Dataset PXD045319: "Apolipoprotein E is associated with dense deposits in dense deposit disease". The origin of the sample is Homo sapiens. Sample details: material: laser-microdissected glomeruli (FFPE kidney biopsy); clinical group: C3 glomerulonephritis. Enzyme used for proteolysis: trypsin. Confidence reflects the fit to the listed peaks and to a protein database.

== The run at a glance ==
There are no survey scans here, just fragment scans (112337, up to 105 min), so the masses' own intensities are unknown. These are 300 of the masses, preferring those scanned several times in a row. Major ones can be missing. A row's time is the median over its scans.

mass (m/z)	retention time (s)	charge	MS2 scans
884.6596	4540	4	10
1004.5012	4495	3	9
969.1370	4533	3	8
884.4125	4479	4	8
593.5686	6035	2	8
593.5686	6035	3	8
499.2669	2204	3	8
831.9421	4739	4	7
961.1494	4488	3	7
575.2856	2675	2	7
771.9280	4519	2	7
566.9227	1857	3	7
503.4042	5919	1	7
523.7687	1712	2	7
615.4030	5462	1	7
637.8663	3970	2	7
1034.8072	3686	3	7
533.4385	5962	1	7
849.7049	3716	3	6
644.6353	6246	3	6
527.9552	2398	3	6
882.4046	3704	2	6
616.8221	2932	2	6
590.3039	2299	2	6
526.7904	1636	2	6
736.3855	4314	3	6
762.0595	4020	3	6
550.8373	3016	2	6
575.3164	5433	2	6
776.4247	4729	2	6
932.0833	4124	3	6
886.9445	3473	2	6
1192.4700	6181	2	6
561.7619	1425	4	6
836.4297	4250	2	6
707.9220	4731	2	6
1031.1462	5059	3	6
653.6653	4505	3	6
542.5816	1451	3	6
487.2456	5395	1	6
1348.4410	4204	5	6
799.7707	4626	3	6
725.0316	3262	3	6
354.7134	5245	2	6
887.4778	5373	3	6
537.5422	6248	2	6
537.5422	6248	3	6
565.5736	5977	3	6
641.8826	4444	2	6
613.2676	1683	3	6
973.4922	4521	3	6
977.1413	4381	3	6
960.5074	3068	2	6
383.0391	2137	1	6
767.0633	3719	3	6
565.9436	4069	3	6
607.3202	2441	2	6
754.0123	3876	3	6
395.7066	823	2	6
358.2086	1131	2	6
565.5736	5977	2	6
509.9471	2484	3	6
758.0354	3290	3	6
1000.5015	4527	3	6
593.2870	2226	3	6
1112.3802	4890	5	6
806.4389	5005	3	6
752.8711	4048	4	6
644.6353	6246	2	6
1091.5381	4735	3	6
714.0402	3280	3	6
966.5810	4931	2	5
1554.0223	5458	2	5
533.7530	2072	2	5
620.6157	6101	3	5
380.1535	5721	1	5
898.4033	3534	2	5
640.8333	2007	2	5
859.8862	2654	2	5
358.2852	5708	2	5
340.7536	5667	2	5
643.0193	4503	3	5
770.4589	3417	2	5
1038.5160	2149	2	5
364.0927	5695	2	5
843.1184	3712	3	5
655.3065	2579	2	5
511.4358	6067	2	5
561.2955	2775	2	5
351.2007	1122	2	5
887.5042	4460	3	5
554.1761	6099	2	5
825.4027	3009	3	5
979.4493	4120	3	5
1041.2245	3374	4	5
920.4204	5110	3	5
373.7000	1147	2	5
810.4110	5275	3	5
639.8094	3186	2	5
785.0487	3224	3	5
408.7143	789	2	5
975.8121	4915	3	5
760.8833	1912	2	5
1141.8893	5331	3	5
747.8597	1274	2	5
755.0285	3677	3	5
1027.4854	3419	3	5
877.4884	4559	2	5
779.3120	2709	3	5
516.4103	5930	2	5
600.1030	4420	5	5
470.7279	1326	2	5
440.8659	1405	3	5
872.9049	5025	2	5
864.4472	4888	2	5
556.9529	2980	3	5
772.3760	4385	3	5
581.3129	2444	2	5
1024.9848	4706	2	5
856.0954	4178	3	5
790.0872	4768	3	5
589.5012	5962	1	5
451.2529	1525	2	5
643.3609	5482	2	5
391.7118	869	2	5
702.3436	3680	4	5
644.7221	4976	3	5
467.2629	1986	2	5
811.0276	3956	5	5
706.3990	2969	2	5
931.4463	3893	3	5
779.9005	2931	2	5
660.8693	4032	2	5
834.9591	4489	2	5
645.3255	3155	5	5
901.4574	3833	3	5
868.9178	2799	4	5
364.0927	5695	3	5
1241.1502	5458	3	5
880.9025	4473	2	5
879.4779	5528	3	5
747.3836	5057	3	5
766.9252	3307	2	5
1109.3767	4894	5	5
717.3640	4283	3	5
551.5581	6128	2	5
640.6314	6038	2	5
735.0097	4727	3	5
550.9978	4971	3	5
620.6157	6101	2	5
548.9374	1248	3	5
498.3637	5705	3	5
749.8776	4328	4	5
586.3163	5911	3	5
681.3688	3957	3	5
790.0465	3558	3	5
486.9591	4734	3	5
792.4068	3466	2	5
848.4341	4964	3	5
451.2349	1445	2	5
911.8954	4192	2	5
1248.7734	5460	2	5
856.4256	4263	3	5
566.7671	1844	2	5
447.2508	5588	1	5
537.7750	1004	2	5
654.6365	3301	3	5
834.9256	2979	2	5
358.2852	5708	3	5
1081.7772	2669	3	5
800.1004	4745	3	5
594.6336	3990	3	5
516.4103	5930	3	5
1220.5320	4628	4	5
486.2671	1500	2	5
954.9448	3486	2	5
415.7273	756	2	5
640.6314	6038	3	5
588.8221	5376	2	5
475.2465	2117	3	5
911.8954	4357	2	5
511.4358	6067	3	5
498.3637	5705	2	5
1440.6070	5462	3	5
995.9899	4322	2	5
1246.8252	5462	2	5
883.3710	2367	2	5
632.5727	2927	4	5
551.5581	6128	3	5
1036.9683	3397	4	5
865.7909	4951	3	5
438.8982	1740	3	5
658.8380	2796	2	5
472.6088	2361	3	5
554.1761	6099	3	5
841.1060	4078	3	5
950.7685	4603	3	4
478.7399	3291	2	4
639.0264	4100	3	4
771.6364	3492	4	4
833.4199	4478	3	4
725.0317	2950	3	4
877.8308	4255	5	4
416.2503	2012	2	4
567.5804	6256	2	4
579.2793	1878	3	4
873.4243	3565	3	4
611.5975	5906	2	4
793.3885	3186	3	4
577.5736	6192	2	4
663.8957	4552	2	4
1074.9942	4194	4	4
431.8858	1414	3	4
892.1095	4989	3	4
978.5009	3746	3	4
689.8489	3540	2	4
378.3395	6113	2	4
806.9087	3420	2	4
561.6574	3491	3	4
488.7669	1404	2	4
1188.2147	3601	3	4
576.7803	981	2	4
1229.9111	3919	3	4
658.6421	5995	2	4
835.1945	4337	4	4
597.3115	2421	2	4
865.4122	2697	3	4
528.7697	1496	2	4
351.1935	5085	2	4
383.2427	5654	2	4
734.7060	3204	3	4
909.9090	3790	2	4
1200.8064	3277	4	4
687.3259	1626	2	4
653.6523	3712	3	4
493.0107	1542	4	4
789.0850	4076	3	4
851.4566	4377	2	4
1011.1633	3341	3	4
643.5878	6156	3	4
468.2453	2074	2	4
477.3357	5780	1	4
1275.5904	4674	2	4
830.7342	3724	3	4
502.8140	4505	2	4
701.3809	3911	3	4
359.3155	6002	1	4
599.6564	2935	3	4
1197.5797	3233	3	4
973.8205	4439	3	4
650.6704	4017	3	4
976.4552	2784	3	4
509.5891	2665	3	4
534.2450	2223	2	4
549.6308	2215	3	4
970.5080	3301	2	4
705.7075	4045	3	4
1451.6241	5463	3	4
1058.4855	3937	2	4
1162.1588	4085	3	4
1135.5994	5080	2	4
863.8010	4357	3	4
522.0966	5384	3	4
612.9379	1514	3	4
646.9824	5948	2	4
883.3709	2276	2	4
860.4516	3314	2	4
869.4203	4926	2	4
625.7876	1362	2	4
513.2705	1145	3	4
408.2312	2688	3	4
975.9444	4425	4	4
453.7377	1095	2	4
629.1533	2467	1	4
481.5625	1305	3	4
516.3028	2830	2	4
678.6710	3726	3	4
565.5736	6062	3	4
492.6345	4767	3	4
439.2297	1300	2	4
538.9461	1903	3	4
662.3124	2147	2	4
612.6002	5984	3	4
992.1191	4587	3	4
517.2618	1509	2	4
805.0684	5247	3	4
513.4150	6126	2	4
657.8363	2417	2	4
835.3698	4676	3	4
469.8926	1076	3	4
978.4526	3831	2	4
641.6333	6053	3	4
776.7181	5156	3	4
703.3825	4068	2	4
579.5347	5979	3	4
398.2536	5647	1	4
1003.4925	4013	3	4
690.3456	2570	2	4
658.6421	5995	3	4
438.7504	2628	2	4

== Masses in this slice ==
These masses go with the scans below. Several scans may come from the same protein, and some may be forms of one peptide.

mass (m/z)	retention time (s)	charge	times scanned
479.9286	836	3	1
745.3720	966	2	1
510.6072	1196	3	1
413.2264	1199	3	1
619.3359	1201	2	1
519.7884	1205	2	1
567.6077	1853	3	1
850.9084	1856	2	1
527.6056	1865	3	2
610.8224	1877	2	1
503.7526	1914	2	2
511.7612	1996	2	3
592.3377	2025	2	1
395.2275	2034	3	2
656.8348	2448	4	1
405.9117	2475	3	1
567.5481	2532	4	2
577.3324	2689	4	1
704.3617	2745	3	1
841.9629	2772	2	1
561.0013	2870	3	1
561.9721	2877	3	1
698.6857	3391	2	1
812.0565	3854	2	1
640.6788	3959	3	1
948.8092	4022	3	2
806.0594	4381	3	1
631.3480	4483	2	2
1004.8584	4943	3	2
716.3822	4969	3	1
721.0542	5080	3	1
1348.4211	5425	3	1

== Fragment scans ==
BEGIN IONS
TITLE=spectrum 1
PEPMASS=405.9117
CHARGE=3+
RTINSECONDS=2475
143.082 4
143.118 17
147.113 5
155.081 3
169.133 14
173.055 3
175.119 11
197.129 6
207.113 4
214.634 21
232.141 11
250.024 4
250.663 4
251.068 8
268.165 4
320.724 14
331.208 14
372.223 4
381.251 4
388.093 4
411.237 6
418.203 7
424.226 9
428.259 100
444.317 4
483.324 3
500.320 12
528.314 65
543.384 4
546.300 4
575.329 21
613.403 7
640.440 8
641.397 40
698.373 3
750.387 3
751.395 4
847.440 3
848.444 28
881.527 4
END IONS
Peak labels: y1 +R = 175.119; y2 +G = 232.141; y3 +V = 331.208; y4 +P = 428.259; y4^2 = 214.634; y5 +F = 575.329; b4 = 372.223; b6 +GV = 528.314; b7 +I = 641.397; b5-H2O = 411.237; a6 = 500.320; a7 = 613.403; PV-CO internal = 169.133; PV internal = 197.129
Leading candidate: SAK[+14.0157]AGVIFPVGR, probability 0.80; something else, probability 0.20
Protein: Core histone macro-H2A.1 (MACROH2A1, O75367), if the peptide is right

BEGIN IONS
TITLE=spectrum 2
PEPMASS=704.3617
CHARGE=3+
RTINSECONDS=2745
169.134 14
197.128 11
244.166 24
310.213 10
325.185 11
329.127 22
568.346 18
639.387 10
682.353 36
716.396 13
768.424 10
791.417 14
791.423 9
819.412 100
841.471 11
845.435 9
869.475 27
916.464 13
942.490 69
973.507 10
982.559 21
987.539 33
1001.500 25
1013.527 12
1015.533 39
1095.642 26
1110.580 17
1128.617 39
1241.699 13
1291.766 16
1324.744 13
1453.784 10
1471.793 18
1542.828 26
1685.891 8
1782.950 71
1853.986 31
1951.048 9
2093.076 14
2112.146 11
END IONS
Peak labels: y6 = 716.396; y7 +E = 845.435; y8 +P = 942.490; y9 +A = 1013.527; y10 +P = 1110.580; y16 = 1685.891; y17 +P = 1782.950; y18 +A = 1853.986; y19 +P = 1951.048; b3 +C[+57.0215]PA = 329.127; b10 = 1001.500; a10 = 973.507
Leading candidate: C[+57.0215]PAPPRGPPAPAPEVEELAR, probability 0.90
Protein: Nestin (NES, P48681)

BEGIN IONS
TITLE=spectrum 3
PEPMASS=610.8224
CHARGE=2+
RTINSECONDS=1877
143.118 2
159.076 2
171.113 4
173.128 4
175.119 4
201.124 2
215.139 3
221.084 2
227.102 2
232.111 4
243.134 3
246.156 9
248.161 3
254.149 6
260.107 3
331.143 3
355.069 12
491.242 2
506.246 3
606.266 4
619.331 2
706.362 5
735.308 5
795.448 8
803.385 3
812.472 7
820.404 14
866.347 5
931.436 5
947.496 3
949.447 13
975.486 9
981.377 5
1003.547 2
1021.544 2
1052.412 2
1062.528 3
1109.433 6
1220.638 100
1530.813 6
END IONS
Peak labels: y1 +R = 175.119; y2 +A = 246.156; y7 = 812.472; b9 = 975.486; y7-NH3 = 795.448; y9-NH3 = 1021.544; a9 = 947.496; prec = 1220.638
Leading candidate: [-17.0265]-QAPEPLRAEAR, probability 0.90
Protein: Nestin (NES, P48681)
Probably mixed in: LGADMEDVC[+57.0215]GR [z=2] - b2 = 171.113; y4 = 491.242; y5 = 606.266; y6 = 735.308; y7 = 866.347; y8 = 981.377; y9 = 1052.412; y10 = 1109.433

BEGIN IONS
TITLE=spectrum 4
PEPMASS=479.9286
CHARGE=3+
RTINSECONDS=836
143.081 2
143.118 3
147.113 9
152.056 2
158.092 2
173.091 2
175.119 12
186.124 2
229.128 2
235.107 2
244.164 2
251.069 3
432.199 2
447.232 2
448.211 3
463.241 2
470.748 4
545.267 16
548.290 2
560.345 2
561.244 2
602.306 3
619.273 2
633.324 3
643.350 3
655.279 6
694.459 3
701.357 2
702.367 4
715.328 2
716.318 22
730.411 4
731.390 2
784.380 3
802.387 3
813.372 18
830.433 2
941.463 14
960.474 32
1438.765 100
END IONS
Peak labels: y1 +R = 175.119; y5 = 619.273; y6 +P = 716.318; y7 +P = 813.372; y1-NH3 = 158.092
Leading candidate: TKGKPLPPGEEER, probability 0.90
Protein: Zinc finger protein 185 (ZNF185, O15231)

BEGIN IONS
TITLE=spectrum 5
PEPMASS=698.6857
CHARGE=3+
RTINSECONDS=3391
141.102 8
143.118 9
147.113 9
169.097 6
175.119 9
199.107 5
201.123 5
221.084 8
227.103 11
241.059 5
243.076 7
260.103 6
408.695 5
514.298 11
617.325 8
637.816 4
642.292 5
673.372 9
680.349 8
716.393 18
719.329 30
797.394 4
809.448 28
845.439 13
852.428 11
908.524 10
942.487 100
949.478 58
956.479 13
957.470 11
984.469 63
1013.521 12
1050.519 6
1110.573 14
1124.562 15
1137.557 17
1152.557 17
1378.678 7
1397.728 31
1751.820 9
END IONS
Peak labels: y1 +R = 175.119; y5 = 617.325; y6 +V = 716.393; y7 +E = 845.439; y8 +P = 942.487; y9 +A = 1013.521; y10 +P = 1110.573; b7 = 719.329; b8^2 +P = 408.695; b10 +PA = 984.469; b12 +PA = 1152.557; a10 = 956.479; a12 = 1124.562; PA-CO internal = 141.102; PA internal = 169.097; PE-CO internal = 199.107; PE internal = 227.103
Leading candidate: C[+39.9949]PAPPRGPPAPAPEVEELAR, probability 0.40; something else, probability 0.60
Protein: Nestin (NES, P48681), if the peptide is right

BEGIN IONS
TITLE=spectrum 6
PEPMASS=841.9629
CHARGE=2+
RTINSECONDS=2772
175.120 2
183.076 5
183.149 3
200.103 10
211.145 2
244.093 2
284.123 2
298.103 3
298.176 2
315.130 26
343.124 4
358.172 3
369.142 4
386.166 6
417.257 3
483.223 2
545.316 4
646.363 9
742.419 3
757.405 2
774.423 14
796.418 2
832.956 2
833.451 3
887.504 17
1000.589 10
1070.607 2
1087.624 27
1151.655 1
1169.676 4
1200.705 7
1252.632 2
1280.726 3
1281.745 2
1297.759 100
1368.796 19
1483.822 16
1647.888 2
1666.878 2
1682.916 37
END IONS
Peak labels: y4 = 417.257; y5 +Q = 545.316; y6 +T = 646.363; y7 +Q = 774.423; y8 +L = 887.504; y9 +L = 1000.589; y10 +S = 1087.624; y11 +L = 1200.705; y12 +P = 1297.759; y13 +A = 1368.796; y14 +D = 1483.822; y14^2 = 742.419; b2 +AQ = 200.103; b3 +D = 315.130; b4 +A = 386.166; b5 +P = 483.223; b8 +LSL = 796.418; y12-NH3 = 1280.726; b2-NH3 = 183.076; b3-NH3 = 298.103; b4-NH3 = 369.142; a4 = 358.172; prec-H2O^2 = 832.956; prec-NH3^2 = 833.451; prec = 1682.916; PL-CO internal = 183.149; PL internal = 211.145; QD internal = 244.093; DAP internal = 284.123; PLS internal = 298.176
Leading candidate: AQDAPLSLLQTQGGRK, probability 0.99
Protein: Nestin (NES, P48681)

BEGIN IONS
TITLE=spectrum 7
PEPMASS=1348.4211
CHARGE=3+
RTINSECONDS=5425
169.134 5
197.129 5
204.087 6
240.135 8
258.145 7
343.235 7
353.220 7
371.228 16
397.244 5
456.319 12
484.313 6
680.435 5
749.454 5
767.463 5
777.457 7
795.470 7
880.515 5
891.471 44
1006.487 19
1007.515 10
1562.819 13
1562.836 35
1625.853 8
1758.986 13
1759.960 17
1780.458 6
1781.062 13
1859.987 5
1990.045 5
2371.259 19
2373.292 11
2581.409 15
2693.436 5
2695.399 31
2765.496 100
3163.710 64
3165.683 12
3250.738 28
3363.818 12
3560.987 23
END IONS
Peak labels: y7 = 891.471; y8 +N[+0.9840] = 1006.487; y13 = 1562.836; y16 +TPV = 1859.987; y21 = 2371.259; y23 +PL = 2581.409; y25 +PS = 2765.496; y29 = 3163.710; y30 +S = 3250.738; y30^2 = 1625.853; y31 +L = 3363.818; y33^2 +PV = 1780.458; b3 +LGS = 258.145; b4 +L = 371.228; b5 +L = 484.313; b7 +PV = 680.435; b3-H2O = 240.135; b4-H2O = 353.220; a4 = 343.235; a5 = 456.319; PV-CO internal = 169.134; PV internal = 197.129; PVLS internal = 397.244
Leading candidate: LGSLLPVLSPTSLPSPLPATLETPVPAFLKN[+0.9840]QEFLQAR, probability 0.85; something else, probability 0.15
Protein: Nestin (NES, P48681)

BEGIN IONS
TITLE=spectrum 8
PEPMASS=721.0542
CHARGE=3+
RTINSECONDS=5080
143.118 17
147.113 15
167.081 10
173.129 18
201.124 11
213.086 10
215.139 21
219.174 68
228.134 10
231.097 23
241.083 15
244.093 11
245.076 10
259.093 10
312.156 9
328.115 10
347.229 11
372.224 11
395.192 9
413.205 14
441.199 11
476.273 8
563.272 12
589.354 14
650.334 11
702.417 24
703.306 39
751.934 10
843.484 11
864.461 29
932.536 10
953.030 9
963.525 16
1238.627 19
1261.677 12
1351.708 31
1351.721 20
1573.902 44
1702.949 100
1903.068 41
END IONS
Peak labels: y1 +K = 147.113; y3 +SL = 347.229; y4 +E = 476.273; y5 +L = 589.354; y8 +TEI = 932.536; y11 +SLE = 1261.677; y12^2 +K[+14.0157] = 702.417; y13^2 +V = 751.934; y14 +A = 1573.902; y17 +SVE[+14.0157] = 1903.068; b2 +EE = 259.093; b2-H2O = 241.083; b3-H2O = 328.115; a2 = 231.097
Leading candidate: EESVE[+14.0157]AVK[+14.0157]SLETEILESLK, probability 0.55; something else, probability 0.45
Protein: Nestin (NES, P48681), if the peptide is right

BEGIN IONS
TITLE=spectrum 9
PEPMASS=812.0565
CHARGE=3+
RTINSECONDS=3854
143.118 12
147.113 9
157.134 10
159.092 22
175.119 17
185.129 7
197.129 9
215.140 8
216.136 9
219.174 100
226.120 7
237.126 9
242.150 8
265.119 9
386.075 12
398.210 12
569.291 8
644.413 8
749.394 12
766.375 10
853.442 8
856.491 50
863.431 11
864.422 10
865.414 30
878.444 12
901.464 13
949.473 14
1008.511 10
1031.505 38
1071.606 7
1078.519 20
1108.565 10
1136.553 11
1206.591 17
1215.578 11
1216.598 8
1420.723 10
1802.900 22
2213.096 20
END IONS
Peak labels: none made
Leading candidate: unassigned

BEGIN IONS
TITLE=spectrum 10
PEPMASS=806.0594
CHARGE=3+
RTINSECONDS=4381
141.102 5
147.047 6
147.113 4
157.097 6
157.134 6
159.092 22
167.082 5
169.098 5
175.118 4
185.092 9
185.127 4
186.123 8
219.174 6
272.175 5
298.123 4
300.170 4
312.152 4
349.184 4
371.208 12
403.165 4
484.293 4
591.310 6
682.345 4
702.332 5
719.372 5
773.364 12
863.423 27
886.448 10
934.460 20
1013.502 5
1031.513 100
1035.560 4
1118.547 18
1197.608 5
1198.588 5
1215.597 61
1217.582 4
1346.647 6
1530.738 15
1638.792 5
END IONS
Peak labels: y1 +R = 175.118; y3 +SS = 349.184; y5 +EL = 591.310; y6 +Q = 719.372; y8 +GS = 863.423; y9 +A = 934.460; y10 +P = 1031.513; y11 +S = 1118.547; y12 +P = 1215.597; y13 +M = 1346.647; y15 +PS = 1530.738; b2 +AI = 185.127; b3 +W = 371.208; b4 +I = 484.293; b6 +EC[+57.0215] = 773.364; b7 +L = 886.448; y10-H2O = 1013.502; a2 = 157.134; PA-CO internal = 141.102; PS-CO internal = 157.097; PS-H2O internal = 167.082; PA internal = 169.098; PS internal = 185.092; IW-CO internal = 272.175; IW internal = 300.170; IEC[+57.0215] internal = 403.165; immonium W = 159.092
Leading candidate: AIWIEC[+57.0215]LPSMPSPAGSQELSSR, probability 0.99
Protein: Zinc finger protein 185 (ZNF185, O15231)

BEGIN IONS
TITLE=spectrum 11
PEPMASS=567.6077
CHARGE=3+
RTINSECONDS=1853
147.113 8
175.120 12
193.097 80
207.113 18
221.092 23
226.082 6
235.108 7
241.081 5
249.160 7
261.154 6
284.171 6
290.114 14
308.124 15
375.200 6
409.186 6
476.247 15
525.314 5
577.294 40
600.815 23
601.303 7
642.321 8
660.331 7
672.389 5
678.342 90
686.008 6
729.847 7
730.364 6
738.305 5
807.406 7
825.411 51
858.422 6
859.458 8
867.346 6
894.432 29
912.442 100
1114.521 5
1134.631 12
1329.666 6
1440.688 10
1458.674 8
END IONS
Peak labels: y1 +K = 147.113; y2 +N = 261.154; y10^2 = 600.815; y11 +E = 1329.666; y7-NH3^2 = 409.186; b2-H2O = 226.082
Leading candidate: ENQEPLRSLEDENK, probability 0.90
Protein: Nestin (NES, P48681)
Probably mixed in: GYSFTTTAER [z=2] - y1 = 175.120; b2 = 221.092; b3 = 308.124; y3 = 375.200; y4 = 476.247; y5 = 577.294; y6 = 678.342; y7 = 825.411; y8 = 912.442

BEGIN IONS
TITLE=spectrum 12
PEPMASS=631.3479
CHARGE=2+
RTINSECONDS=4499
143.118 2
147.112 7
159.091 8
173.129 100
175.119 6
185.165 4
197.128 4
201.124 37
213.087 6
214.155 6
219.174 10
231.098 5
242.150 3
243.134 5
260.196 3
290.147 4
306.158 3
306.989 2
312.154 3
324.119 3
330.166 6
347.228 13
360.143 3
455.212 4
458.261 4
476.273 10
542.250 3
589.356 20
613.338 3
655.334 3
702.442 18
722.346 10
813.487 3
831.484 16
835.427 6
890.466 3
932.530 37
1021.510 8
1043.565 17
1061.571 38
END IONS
Peak labels: y1 +K = 147.112; y2 +L = 260.196; y3 +S = 347.228; y4 +E = 476.273; y5 +L = 589.356; y6 +I = 702.442; y7 +E = 831.484; y8 +T = 932.530; y9 +E = 1061.571; b2 +SL = 201.124; b3 +E = 330.166; y4-H2O = 458.261; y9-H2O = 1043.565; b3-H2O = 312.154; b5-H2O = 542.250; b6-H2O = 655.334; a2 = 173.129; ET-H2O internal = 213.087; ET internal = 231.098; LE internal = 243.134; ETE internal = 360.143
Leading candidate: SLETEILESLK, probability 0.99
Protein: Nestin (NES, P48681)

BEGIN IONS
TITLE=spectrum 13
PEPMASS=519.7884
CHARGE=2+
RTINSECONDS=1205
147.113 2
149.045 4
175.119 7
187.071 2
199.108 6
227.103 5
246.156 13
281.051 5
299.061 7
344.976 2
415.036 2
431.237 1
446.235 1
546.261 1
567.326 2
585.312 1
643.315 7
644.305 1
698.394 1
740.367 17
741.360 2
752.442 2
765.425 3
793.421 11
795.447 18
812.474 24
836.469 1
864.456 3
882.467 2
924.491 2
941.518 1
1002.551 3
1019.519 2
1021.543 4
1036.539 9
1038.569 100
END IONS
Compared with scan 3, this peptide measures about 182.07 Da lighter. Shared peaks include that scan's y1, y2 and y7. Shifted by that mass: scan 3's b9 to 793.421 (b7 here).
Peak labels: y1 +R = 175.119; y2 +A = 246.156; y4 +AE = 446.235; y7 +PLR = 812.474; y8 +E = 941.518; b2 +PE = 227.103; b7 = 793.421; b8 +A = 864.456; y5-NH3 = 585.312; y6-NH3 = 698.394; y7-NH3 = 795.447; y8-NH3 = 924.491; a2 = 199.108; a7 = 765.425; prec = 1038.569; PLRAE internal = 567.326
Leading candidate: PEPLRAEAR, probability 0.99
Protein: Nestin (NES, P48681)

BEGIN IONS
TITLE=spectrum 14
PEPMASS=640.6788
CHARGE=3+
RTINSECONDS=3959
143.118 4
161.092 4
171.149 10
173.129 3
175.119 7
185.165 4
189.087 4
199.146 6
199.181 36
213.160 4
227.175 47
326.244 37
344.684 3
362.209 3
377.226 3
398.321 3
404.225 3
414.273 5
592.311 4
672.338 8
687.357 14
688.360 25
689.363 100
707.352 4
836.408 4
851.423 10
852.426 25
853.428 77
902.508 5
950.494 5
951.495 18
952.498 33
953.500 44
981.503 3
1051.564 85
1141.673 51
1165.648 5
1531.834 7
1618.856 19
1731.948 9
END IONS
Peak labels: y1 +R = 175.119; y7 = 902.508; y9 +PK[+14.0157] = 1141.673; y12 +FQD = 1531.834; y13 +S = 1618.856; y14 +L = 1731.948; b2 +TS = 189.087; a2 = 161.092
Leading candidate: TSLSFQDPK[+14.0157]LELQFPR, probability 0.40; something else, probability 0.60
Protein: Nestin (NES, P48681), if the peptide is right

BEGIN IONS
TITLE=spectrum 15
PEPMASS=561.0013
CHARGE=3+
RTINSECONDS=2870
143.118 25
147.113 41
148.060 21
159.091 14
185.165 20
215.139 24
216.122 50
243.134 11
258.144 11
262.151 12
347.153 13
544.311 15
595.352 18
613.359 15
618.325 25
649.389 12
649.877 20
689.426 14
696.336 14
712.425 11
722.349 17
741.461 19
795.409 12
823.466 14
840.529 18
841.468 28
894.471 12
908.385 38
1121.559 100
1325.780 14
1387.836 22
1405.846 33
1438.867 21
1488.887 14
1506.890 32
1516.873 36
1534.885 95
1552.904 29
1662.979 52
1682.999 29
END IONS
Peak labels: none made
Leading candidate: no peptide assigned

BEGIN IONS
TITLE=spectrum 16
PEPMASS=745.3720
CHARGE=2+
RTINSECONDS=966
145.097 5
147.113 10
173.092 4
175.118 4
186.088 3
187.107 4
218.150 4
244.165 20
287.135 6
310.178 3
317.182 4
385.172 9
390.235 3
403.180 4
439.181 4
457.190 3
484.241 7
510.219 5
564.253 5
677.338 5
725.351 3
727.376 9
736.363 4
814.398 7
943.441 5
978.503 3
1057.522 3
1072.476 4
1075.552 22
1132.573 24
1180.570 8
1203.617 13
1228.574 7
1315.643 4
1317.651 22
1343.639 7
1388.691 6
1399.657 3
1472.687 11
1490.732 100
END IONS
Peak labels: y1 +K = 147.113; y2 +Y = 310.178; y7 = 725.351; y9 +PR = 978.503; y10 +P = 1075.552; y11 +G = 1132.573; y12 +A = 1203.617; y13 +N = 1317.651; y14 +A = 1388.691; b2 +TA = 173.092; b3 +N = 287.135; b13 = 1180.570; b14 +Y = 1343.639; a2 = 145.097; a14 = 1315.643; prec-H2O^2 = 736.363
Leading candidate: TANAGPPRPSSSGYK, probability 0.99
Protein: Zinc finger protein 185 (ZNF185, O15231)

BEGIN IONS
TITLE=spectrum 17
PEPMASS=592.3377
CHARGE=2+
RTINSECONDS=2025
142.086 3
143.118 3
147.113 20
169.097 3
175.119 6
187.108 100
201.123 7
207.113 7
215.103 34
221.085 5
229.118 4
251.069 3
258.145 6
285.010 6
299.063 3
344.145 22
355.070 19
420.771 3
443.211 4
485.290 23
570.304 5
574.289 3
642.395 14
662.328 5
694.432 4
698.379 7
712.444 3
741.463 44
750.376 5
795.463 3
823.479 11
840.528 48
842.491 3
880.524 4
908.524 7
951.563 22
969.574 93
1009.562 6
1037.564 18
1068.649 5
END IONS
Peak labels: y1 +K = 147.113; y5 = 642.395; y6 +V = 741.463; y7 +V = 840.528; y7^2 = 420.771; y8 +E = 969.574; y8^2 = 485.290; y9 +V = 1068.649; b2 +DV = 215.103; b3 +E = 344.145; b4 +V = 443.211; b6 +VR = 698.379; b8 +PL = 908.524; b9 +E = 1037.564; y2-H2O = 258.145; y8-H2O = 951.563; a2 = 187.108; a8 = 880.524; a9 = 1009.562; VE-CO internal = 201.123; VE internal = 229.118
Leading candidate: DVEVVRPLEK, probability 0.99
Protein: Nestin (NES, P48681)

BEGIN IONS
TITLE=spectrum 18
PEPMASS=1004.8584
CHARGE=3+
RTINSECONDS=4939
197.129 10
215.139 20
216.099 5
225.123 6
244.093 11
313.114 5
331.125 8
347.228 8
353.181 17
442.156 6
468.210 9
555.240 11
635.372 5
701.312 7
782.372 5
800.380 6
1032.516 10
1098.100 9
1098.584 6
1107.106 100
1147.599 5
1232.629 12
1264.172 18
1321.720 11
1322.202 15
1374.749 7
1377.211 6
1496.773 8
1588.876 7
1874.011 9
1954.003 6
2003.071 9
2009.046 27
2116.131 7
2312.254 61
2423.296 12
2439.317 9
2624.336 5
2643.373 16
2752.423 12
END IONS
Peak labels: y3 +SLK = 347.228; y9 = 1032.516; y11 +SL = 1232.629; y16 = 1874.011; y17 +E = 2003.071; y18 +L = 2116.131; y19^2 +P = 1107.106; y20 +V = 2312.254; y22^2 +SQ = 1264.172; b6 = 701.312; b7 +V = 800.380; b24^2 = 1377.211; y19-H2O^2 = 1098.100; y19-NH3^2 = 1098.584; y21-NH3 = 2423.296; y23-H2O = 2624.336; y24-H2O = 2752.423; b2-H2O = 225.123; b3-H2O = 353.181; b4-H2O = 468.210; b5-H2O = 555.240; b7-H2O = 782.372; a2 = 215.139; VP internal = 197.129; SQ internal = 216.099; QD internal = 244.093; QDS-H2O internal = 313.114; QDS internal = 331.125
Leading candidate: EIQDSQVPLEKETLK[+42.0106]SLGEEIQESLK, probability 0.20; EIQDSQVPLEK[+42.0106]ETLKSLGEEIQESLK, probability 0.15; something else, probability 0.65
Protein: Nestin (NES, P48681), if the peptide is right

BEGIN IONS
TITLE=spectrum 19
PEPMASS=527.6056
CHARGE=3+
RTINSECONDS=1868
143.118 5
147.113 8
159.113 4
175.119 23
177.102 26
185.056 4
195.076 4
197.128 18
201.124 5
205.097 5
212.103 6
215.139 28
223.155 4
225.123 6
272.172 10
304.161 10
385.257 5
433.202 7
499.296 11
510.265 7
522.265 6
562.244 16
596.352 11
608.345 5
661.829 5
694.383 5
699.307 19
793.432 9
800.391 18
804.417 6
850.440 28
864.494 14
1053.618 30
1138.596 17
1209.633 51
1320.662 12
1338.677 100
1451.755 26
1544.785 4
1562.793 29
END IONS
Peak labels: y1 +R = 175.119; y2 +E = 304.161; y3 +E = 433.202; y4 +E = 562.244; y5 +H = 699.307; y9 = 1138.596; y10 +A = 1209.633; y11 +E = 1338.677; y12 +L = 1451.755; y11-H2O = 1320.662; b2-H2O = 225.123; b6-H2O = 694.383; b8-H2O = 864.494; a2 = 215.139
Leading candidate: ELEALRVAHEEER, probability 0.99
Protein: Nestin (NES, P48681)

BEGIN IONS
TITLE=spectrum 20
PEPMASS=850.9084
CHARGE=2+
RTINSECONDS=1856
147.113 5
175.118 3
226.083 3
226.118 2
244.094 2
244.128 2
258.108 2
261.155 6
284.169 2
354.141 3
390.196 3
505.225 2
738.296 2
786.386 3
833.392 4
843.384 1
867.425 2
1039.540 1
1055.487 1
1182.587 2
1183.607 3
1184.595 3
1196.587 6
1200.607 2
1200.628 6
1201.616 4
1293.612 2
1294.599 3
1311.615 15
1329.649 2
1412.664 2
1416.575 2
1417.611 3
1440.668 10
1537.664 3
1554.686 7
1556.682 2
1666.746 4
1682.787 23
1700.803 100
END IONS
Same neutral mass as scan 11, at another charge and at about the same time. The peaks in common include that scan's y1, y2 and y11.
Peak labels: y1 +K = 147.113; y2 +N = 261.155; y3 +E = 390.196; y4 +D = 505.225; y10 = 1200.628; y11 +E = 1329.649; y13^2 +NQ = 786.386; b2 +EN = 244.094; b7 = 867.425; b10 +SLE = 1196.587; b11 +D = 1311.615; b12 +E = 1440.668; b13 +N = 1554.686; y2-NH3 = 244.128; y10-NH3 = 1183.607; b2-H2O = 226.083; b3-H2O = 354.141; b11-H2O = 1293.612; b11-NH3 = 1294.599; b13-NH3 = 1537.664; a12 = 1412.664; prec = 1700.803
Leading candidate: ENQEPLRSLEDENK, probability 0.99
Protein: Nestin (NES, P48681)

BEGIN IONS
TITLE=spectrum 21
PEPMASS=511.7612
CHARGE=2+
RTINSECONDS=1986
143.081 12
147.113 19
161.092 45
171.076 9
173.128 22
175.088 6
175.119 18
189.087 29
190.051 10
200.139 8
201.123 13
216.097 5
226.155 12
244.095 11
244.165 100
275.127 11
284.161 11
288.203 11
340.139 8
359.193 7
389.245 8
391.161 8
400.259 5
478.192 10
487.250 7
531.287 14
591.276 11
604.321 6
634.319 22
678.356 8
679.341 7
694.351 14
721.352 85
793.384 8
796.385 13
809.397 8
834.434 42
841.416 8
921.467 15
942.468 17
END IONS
Peak labels: y1 +K = 147.113; y2 +P = 244.165; y3 +D = 359.193; y4 +Q = 487.250; y5 +F = 634.319; y6 +S = 721.352; y7 +L = 834.434; y8 +S = 921.467; b2 +TS = 189.087; y2-H2O = 226.155; b2-H2O = 171.076; b3-H2O = 284.161; a2 = 161.092; SL-CO internal = 173.128; SL internal = 201.123; FQD internal = 391.161; SFQD internal = 478.192
Leading candidate: TSLSFQDPK, probability 0.99
Protein: Nestin (NES, P48681)

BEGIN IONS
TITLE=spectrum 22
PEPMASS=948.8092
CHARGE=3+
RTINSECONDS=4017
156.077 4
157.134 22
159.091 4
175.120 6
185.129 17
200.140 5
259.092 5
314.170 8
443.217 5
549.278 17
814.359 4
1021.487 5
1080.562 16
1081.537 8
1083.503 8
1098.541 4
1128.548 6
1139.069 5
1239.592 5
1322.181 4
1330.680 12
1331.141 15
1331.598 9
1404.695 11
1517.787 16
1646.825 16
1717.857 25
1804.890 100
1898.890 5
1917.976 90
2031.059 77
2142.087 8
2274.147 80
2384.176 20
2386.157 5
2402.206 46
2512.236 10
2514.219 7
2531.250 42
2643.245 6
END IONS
Peak labels: y1 +R = 175.120; y4 +TSW = 549.278; y13 = 1404.695; y14 +L = 1517.787; y15 +E = 1646.825; y16 +A = 1717.857; y17 +S = 1804.890; y18 +L = 1917.976; y19 +L = 2031.059; y20^2 +E = 1080.562; y21 +N = 2274.147; y22 +Q = 2402.206; y23 +E = 2531.250; b2 +AL = 185.129; b3 +E = 314.170; b4 +E = 443.217; b7 +QNE = 814.359; y20-H2O = 2142.087; y22-H2O = 2384.176; y23-NH3 = 2514.219; y24-NH3 = 2643.245; a2 = 157.134; EE internal = 259.092; immonium W = 159.091
Leading candidate: ALEEQNELLSAELGGLRAQSADTSWR, probability 0.99
Protein: Nestin (NES, P48681)

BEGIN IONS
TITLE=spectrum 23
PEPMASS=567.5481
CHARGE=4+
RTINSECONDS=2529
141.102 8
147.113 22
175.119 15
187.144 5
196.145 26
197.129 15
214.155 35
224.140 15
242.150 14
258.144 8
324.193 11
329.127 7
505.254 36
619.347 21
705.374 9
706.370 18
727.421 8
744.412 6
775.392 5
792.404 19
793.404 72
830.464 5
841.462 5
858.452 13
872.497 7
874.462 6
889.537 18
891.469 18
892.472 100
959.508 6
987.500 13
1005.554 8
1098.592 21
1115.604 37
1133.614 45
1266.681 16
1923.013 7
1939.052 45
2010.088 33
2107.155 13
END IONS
Against scan 2, this peptide measures about 156.10 Da heavier. Shared peaks include that scan's b3. Shifted by that mass: that scan's y6 to 872.497 (y7 here), y8 to 1098.592 (y9 here), y10 to 1266.681 (y11 here), y17 to 1939.052 (y18 here), y18 to 2010.088 (y19 here).
Peak labels: y1 +R = 175.119; y7 = 872.497; y9 +PE = 1098.592; y11 +PA = 1266.681; y18 = 1939.052; y19 +A = 2010.088; y19^2 = 1005.554; y20 +P = 2107.155; b3 +C[+57.0215]PA = 329.127
Leading candidate: C[+57.0215]PAPPRGPPAPAPEVEELARR, probability 0.90
Protein: Nestin (NES, P48681)

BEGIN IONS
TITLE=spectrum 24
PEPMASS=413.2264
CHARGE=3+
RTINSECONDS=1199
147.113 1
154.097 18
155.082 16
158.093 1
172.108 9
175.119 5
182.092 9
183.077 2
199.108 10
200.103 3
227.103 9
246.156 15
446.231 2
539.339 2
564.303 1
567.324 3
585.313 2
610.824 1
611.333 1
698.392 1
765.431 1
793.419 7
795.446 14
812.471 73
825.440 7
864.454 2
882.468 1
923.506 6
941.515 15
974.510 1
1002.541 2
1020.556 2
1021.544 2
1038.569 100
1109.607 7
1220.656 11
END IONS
Compared with scan 3, the neutral mass is about 17.03 Da heavier. Shared peaks include that scan's y1, y2 and y7.
Peak labels: y1 +R = 175.119; y2 +A = 246.156; y4 +AE = 446.231; y7 +PLR = 812.471; y8 +E = 941.515; y9 +P = 1038.569; y10 +A = 1109.607; b2 +QA = 200.103; y1-NH3 = 158.093; y5-NH3 = 585.313; y6-NH3 = 698.392; y7-NH3 = 795.446; y8-H2O = 923.506; y9-H2O = 1020.556; y9-NH3 = 1021.544; b2-H2O = 182.092; b2-NH3 = 183.077; b9-H2O = 974.510; a2 = 172.108; PE-CO internal = 199.108; PE internal = 227.103; PLRAE internal = 567.324
Leading candidate: QAPEPLRAEAR, probability 0.99
Protein: Nestin (NES, P48681)

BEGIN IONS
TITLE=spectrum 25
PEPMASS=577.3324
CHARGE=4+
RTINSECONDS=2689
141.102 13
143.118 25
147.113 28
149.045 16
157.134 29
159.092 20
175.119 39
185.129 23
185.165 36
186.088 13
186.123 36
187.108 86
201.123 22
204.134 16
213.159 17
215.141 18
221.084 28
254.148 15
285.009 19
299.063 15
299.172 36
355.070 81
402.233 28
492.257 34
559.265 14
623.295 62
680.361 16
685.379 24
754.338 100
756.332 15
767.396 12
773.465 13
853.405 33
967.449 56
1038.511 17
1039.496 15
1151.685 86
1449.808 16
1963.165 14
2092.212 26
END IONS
Peak labels: y1 +K = 147.113; y2 +G = 204.134; y4 +PT = 402.233; y6^3 +LK = 215.141; y18 = 1963.165; y19 +E = 2092.212; y2-H2O = 186.123; a2 = 187.108
Leading candidate: DVEVVRPLEK[+14.0157]EAVGQLKPTGK, probability 0.15; DVEVVRPLEKEAVGQLK[+14.0157]PTGK, probability 0.15; something else, probability 0.70
Protein: Nestin (NES, P48681), if the peptide is right

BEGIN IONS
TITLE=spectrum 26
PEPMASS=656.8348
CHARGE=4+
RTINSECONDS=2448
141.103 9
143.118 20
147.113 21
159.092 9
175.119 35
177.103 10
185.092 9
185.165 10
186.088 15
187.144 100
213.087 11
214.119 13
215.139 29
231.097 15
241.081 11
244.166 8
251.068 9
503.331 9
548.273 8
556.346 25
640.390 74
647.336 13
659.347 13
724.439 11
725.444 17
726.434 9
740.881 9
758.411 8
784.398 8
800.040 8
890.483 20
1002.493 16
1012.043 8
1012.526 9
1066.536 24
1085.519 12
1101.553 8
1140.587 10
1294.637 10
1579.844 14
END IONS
Peak labels: y1 +R = 175.119; y4 +KSL = 503.331; y5 +H = 640.390; y13 = 1579.844; y15^2 +SI = 890.483; y17^2 +DQ = 1012.043; b2 +TL = 215.139; a2 = 187.144; ET-H2O internal = 213.087; ET internal = 231.097
Leading candidate: TLEEEDQSIVRPLETEN[+0.9840]HKSLR, probability 0.80; something else, probability 0.20
Protein: Nestin (NES, P48681), if the peptide is right

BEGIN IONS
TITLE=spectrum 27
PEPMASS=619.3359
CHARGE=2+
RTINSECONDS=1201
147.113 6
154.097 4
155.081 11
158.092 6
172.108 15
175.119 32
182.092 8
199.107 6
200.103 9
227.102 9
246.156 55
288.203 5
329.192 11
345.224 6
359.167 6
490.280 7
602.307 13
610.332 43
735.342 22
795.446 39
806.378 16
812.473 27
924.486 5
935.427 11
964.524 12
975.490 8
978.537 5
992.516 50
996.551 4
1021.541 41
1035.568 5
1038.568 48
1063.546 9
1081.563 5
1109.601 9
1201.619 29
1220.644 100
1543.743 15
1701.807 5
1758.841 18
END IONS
The same neutral mass as scan 24, at another charge and at about the same time. Recurring here: scan 24's b2, y1, y2, y7, y9 and y10.
Peak labels: y1 +R = 175.119; y2 +A = 246.156; y7 = 812.473; y9 +PE = 1038.568; y10 +A = 1109.601; b2 +QA = 200.103; b9 = 992.516; b10 +A = 1063.546; y1-NH3 = 158.092; y7-NH3 = 795.446; y8-NH3 = 924.486; y9-NH3 = 1021.541; b2-H2O = 182.092; b9-NH3 = 975.490; a2 = 172.108; a9 = 964.524; prec-H2O^2 = 610.332; PE-CO internal = 199.107; PE internal = 227.102
Leading candidate: QAPEPLRAEAR, probability 0.99
Protein: Nestin (NES, P48681)
Probably mixed in: VGGTPSREQDAAQTDGLR [z=3] - y2 = 288.203; y3 = 345.224; y14 = 1543.743; y16 = 1701.807; y17 = 1758.841

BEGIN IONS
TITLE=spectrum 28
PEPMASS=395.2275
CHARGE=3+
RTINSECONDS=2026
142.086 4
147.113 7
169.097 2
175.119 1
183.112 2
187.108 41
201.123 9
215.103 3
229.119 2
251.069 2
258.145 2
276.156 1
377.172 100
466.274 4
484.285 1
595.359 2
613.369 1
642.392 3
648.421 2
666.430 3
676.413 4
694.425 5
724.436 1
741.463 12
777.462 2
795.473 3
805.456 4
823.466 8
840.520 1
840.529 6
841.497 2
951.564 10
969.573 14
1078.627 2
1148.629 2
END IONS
Same neutral mass as scan 17, at another charge and at about the same time. Shared peaks include scan 17's b2, y1, y5, y6, y7 and y8.
Peak labels: y1 +K = 147.113; y2 +E = 276.156; y5 +RPL = 642.392; y6 +V = 741.463; y7 +V = 840.529; y8 +E = 969.573; b2 +DV = 215.103; y2-H2O = 258.145; y6-NH3 = 724.436; y8-H2O = 951.564; a2 = 187.108; EVVR internal = 484.285
Leading candidate: DVEVVRPLEK, probability 0.99
Protein: Nestin (NES, P48681)

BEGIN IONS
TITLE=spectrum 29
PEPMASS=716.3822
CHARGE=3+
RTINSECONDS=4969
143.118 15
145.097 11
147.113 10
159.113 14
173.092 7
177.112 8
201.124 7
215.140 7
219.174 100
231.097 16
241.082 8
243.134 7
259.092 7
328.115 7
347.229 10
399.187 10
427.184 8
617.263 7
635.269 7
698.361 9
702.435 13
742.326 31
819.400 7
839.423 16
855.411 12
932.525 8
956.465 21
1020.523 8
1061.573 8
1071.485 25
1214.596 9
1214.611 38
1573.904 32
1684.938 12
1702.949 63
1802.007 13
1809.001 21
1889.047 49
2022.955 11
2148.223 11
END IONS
Compared with scan 12, this peptide measures about 885.44 Da heavier. Recurring here: scan 12's y1, y3, y6, y8 and y9.
Peak labels: y1 +K = 147.113; y3 +SL = 347.229; y6 +ILE = 702.435; y8 +TE = 932.525; y9 +E = 1061.573; y14 = 1573.904; y15 +E = 1702.949; y16 +V = 1802.007; y17 +S = 1889.047; b2 +EE = 259.092; y15-H2O = 1684.938; b2-H2O = 241.082; b3-H2O = 328.115; b4-H2O = 427.184; b9-NH3 = 956.465; a2 = 231.097; SL internal = 201.124; LE-CO internal = 215.140; LE internal = 243.134
Leading candidate: EESVEAVK[+14.0157]SLETEILESLK, probability 0.80; something else, probability 0.20
Protein: Nestin (NES, P48681), if the peptide is right

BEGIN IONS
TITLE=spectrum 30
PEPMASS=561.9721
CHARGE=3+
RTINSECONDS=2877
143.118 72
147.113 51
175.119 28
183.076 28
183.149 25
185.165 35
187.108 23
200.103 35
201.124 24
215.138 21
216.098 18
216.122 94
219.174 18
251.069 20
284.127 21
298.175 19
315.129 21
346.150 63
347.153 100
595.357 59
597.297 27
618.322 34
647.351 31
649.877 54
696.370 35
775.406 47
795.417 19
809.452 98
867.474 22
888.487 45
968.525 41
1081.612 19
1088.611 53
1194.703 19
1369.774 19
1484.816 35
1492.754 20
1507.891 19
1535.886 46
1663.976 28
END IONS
Relative to scan 6, the neutral mass is about 0.98 Da heavier. Shared peaks include that scan's b2 and b3. Shifted by that mass: that scan's y6 to 647.351, y7 to 775.406, y8 to 888.487, y10 to 1088.611, y13 to 1369.774.
Peak labels: y1 +K = 147.113; y6 = 647.351; y7 +Q = 775.406; y8 +L = 888.487; y10 +SL = 1088.611; y12^2 +PL = 649.877; y13 +A = 1369.774; y14 +D = 1484.816; b2 +AQ = 200.103; b3 +D = 315.129; b2-NH3 = 183.076; PLS internal = 298.175
Leading candidate: AQDAPLSLLQTQ[+0.9840]GGRK, probability 0.80; AQDAPLSLLQ[+0.9840]TQGGRK, probability 0.10
Protein: Nestin (NES, P48681)

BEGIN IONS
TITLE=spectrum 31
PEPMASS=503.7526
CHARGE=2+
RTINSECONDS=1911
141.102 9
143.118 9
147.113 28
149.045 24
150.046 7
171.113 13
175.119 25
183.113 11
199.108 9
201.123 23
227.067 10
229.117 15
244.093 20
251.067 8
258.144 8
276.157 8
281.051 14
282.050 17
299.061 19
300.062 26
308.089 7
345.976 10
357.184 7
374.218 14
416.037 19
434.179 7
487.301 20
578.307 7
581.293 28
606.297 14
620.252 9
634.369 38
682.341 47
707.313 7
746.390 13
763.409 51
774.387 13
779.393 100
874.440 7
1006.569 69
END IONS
Peak labels: y1 +R = 175.119; y3 +QA = 374.218; y4 +L = 487.301; y5 +F = 634.369; y6 +E = 763.409; b2 +N[+0.9840]Q = 244.093; y3-NH3 = 357.184; y6-NH3 = 746.390; y7-NH3 = 874.440; b2-NH3 = 227.067
Leading candidate: N[+0.9840]QEFLQAR, probability 0.70; NQ[+0.9840]EFLQAR, probability 0.30
Protein: Nestin (NES, P48681)

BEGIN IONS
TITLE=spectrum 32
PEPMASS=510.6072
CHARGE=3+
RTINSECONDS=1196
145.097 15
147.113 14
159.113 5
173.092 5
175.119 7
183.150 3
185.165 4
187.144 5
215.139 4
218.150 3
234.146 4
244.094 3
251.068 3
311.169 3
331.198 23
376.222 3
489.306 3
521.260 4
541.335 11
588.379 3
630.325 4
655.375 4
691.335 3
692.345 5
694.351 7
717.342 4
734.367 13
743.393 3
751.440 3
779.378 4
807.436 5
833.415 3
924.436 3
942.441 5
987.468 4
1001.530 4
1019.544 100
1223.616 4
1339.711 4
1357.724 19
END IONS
Peak labels: y1 +K = 147.113; y2 +A = 218.150; y3^2 +A = 145.097; y4 +S = 376.222; y5 +L = 489.306; y6 +V = 588.379; y7 +Y = 751.440; y12 = 1357.724; b2 +TA = 173.092; b6 = 692.345; b7 +S = 779.378; b8 +Y = 942.441; b9^2 +V = 521.260; y12-H2O = 1339.711; b8-H2O = 924.436; b11-H2O = 1223.616
Leading candidate: TAPREHSYVLSAAK, probability 0.99
Protein: Zinc finger protein 185 (ZNF185, O15231)

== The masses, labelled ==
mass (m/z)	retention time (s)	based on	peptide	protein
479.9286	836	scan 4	TKGKPLPPGEEER	ZNF185
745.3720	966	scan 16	TANAGPPRPSSSGYK	ZNF185
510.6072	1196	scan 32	TAPREHSYVLSAAK	ZNF185
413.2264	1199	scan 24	QAPEPLRAEAR	NES
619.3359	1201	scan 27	QAPEPLRAEAR	NES
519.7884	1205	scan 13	PEPLRAEAR	NES
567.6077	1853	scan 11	ENQEPLRSLEDENK	NES
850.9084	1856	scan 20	ENQEPLRSLEDENK	NES
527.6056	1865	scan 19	ELEALRVAHEEER	NES
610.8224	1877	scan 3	[-17.0265]-QAPEPLRAEAR	NES
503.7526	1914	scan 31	N[+0.9840]QEFLQAR (site uncertain)	NES
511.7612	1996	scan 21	TSLSFQDPK	NES
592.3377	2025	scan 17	DVEVVRPLEK	NES
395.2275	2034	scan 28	DVEVVRPLEK	NES
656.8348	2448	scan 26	TLEEEDQSIVRPLETEN[+0.9840]HKSLR (uncertain)	NES, if the peptide is right
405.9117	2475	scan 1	SAK[+14.0157]AGVIFPVGR (uncertain)	MACROH2A1, if the peptide is right
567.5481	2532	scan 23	C[+57.0215]PAPPRGPPAPAPEVEELARR	NES
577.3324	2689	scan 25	DVEVVRPLEK[+14.0157]EAVGQLKPTGK (only a guess)	NES, if the peptide is right
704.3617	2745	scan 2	C[+57.0215]PAPPRGPPAPAPEVEELAR	NES
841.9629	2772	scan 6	AQDAPLSLLQTQGGRK	NES
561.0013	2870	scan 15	unknown	-
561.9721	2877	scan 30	AQDAPLSLLQTQ[+0.9840]GGRK (site uncertain)	NES
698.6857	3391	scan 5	C[+39.9949]PAPPRGPPAPAPEVEELAR (only a guess)	NES, if the peptide is right
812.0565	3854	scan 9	unknown	-
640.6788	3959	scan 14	TSLSFQDPK[+14.0157]LELQFPR (only a guess)	NES, if the peptide is right
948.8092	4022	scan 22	ALEEQNELLSAELGGLRAQSADTSWR	NES
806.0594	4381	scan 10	AIWIEC[+57.0215]LPSMPSPAGSQELSSR	ZNF185
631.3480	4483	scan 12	SLETEILESLK	NES
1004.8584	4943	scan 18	EIQDSQVPLEKETLK[+42.0106]SLGEEIQESLK (only a guess)	NES, if the peptide is right
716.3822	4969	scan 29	EESVEAVK[+14.0157]SLETEILESLK (uncertain)	NES, if the peptide is right
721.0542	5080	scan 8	EESVE[+14.0157]AVK[+14.0157]SLETEILESLK (uncertain)	NES, if the peptide is right
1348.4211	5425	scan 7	LGSLLPVLSPTSLPSPLPATLETPVPAFLKN[+0.9840]QEFLQAR	NES

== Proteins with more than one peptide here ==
- Scans 2, 3, 6, 7, 11, 12, 13, 17, 19, 20, 21, 22, 23, 24, 27, 28, 30 and 31: 13 peptides of Nestin (NES, P48681). These scans cover residues 28-53, 136-148, 161-181, 322-330, 344-381, 407-433, 599-608, 695-708 and 820-830 of its 1621 residues. Scans 5, 8, 14, 18, 25, 26 and 29 may belong here too.
- Scans 4, 10, 16 and 32: 4 peptides of Zinc finger protein 185 (ZNF185, O15231). These scans cover residues 10-22, 121-135, 188-201 and 257-278 of its 689 residues.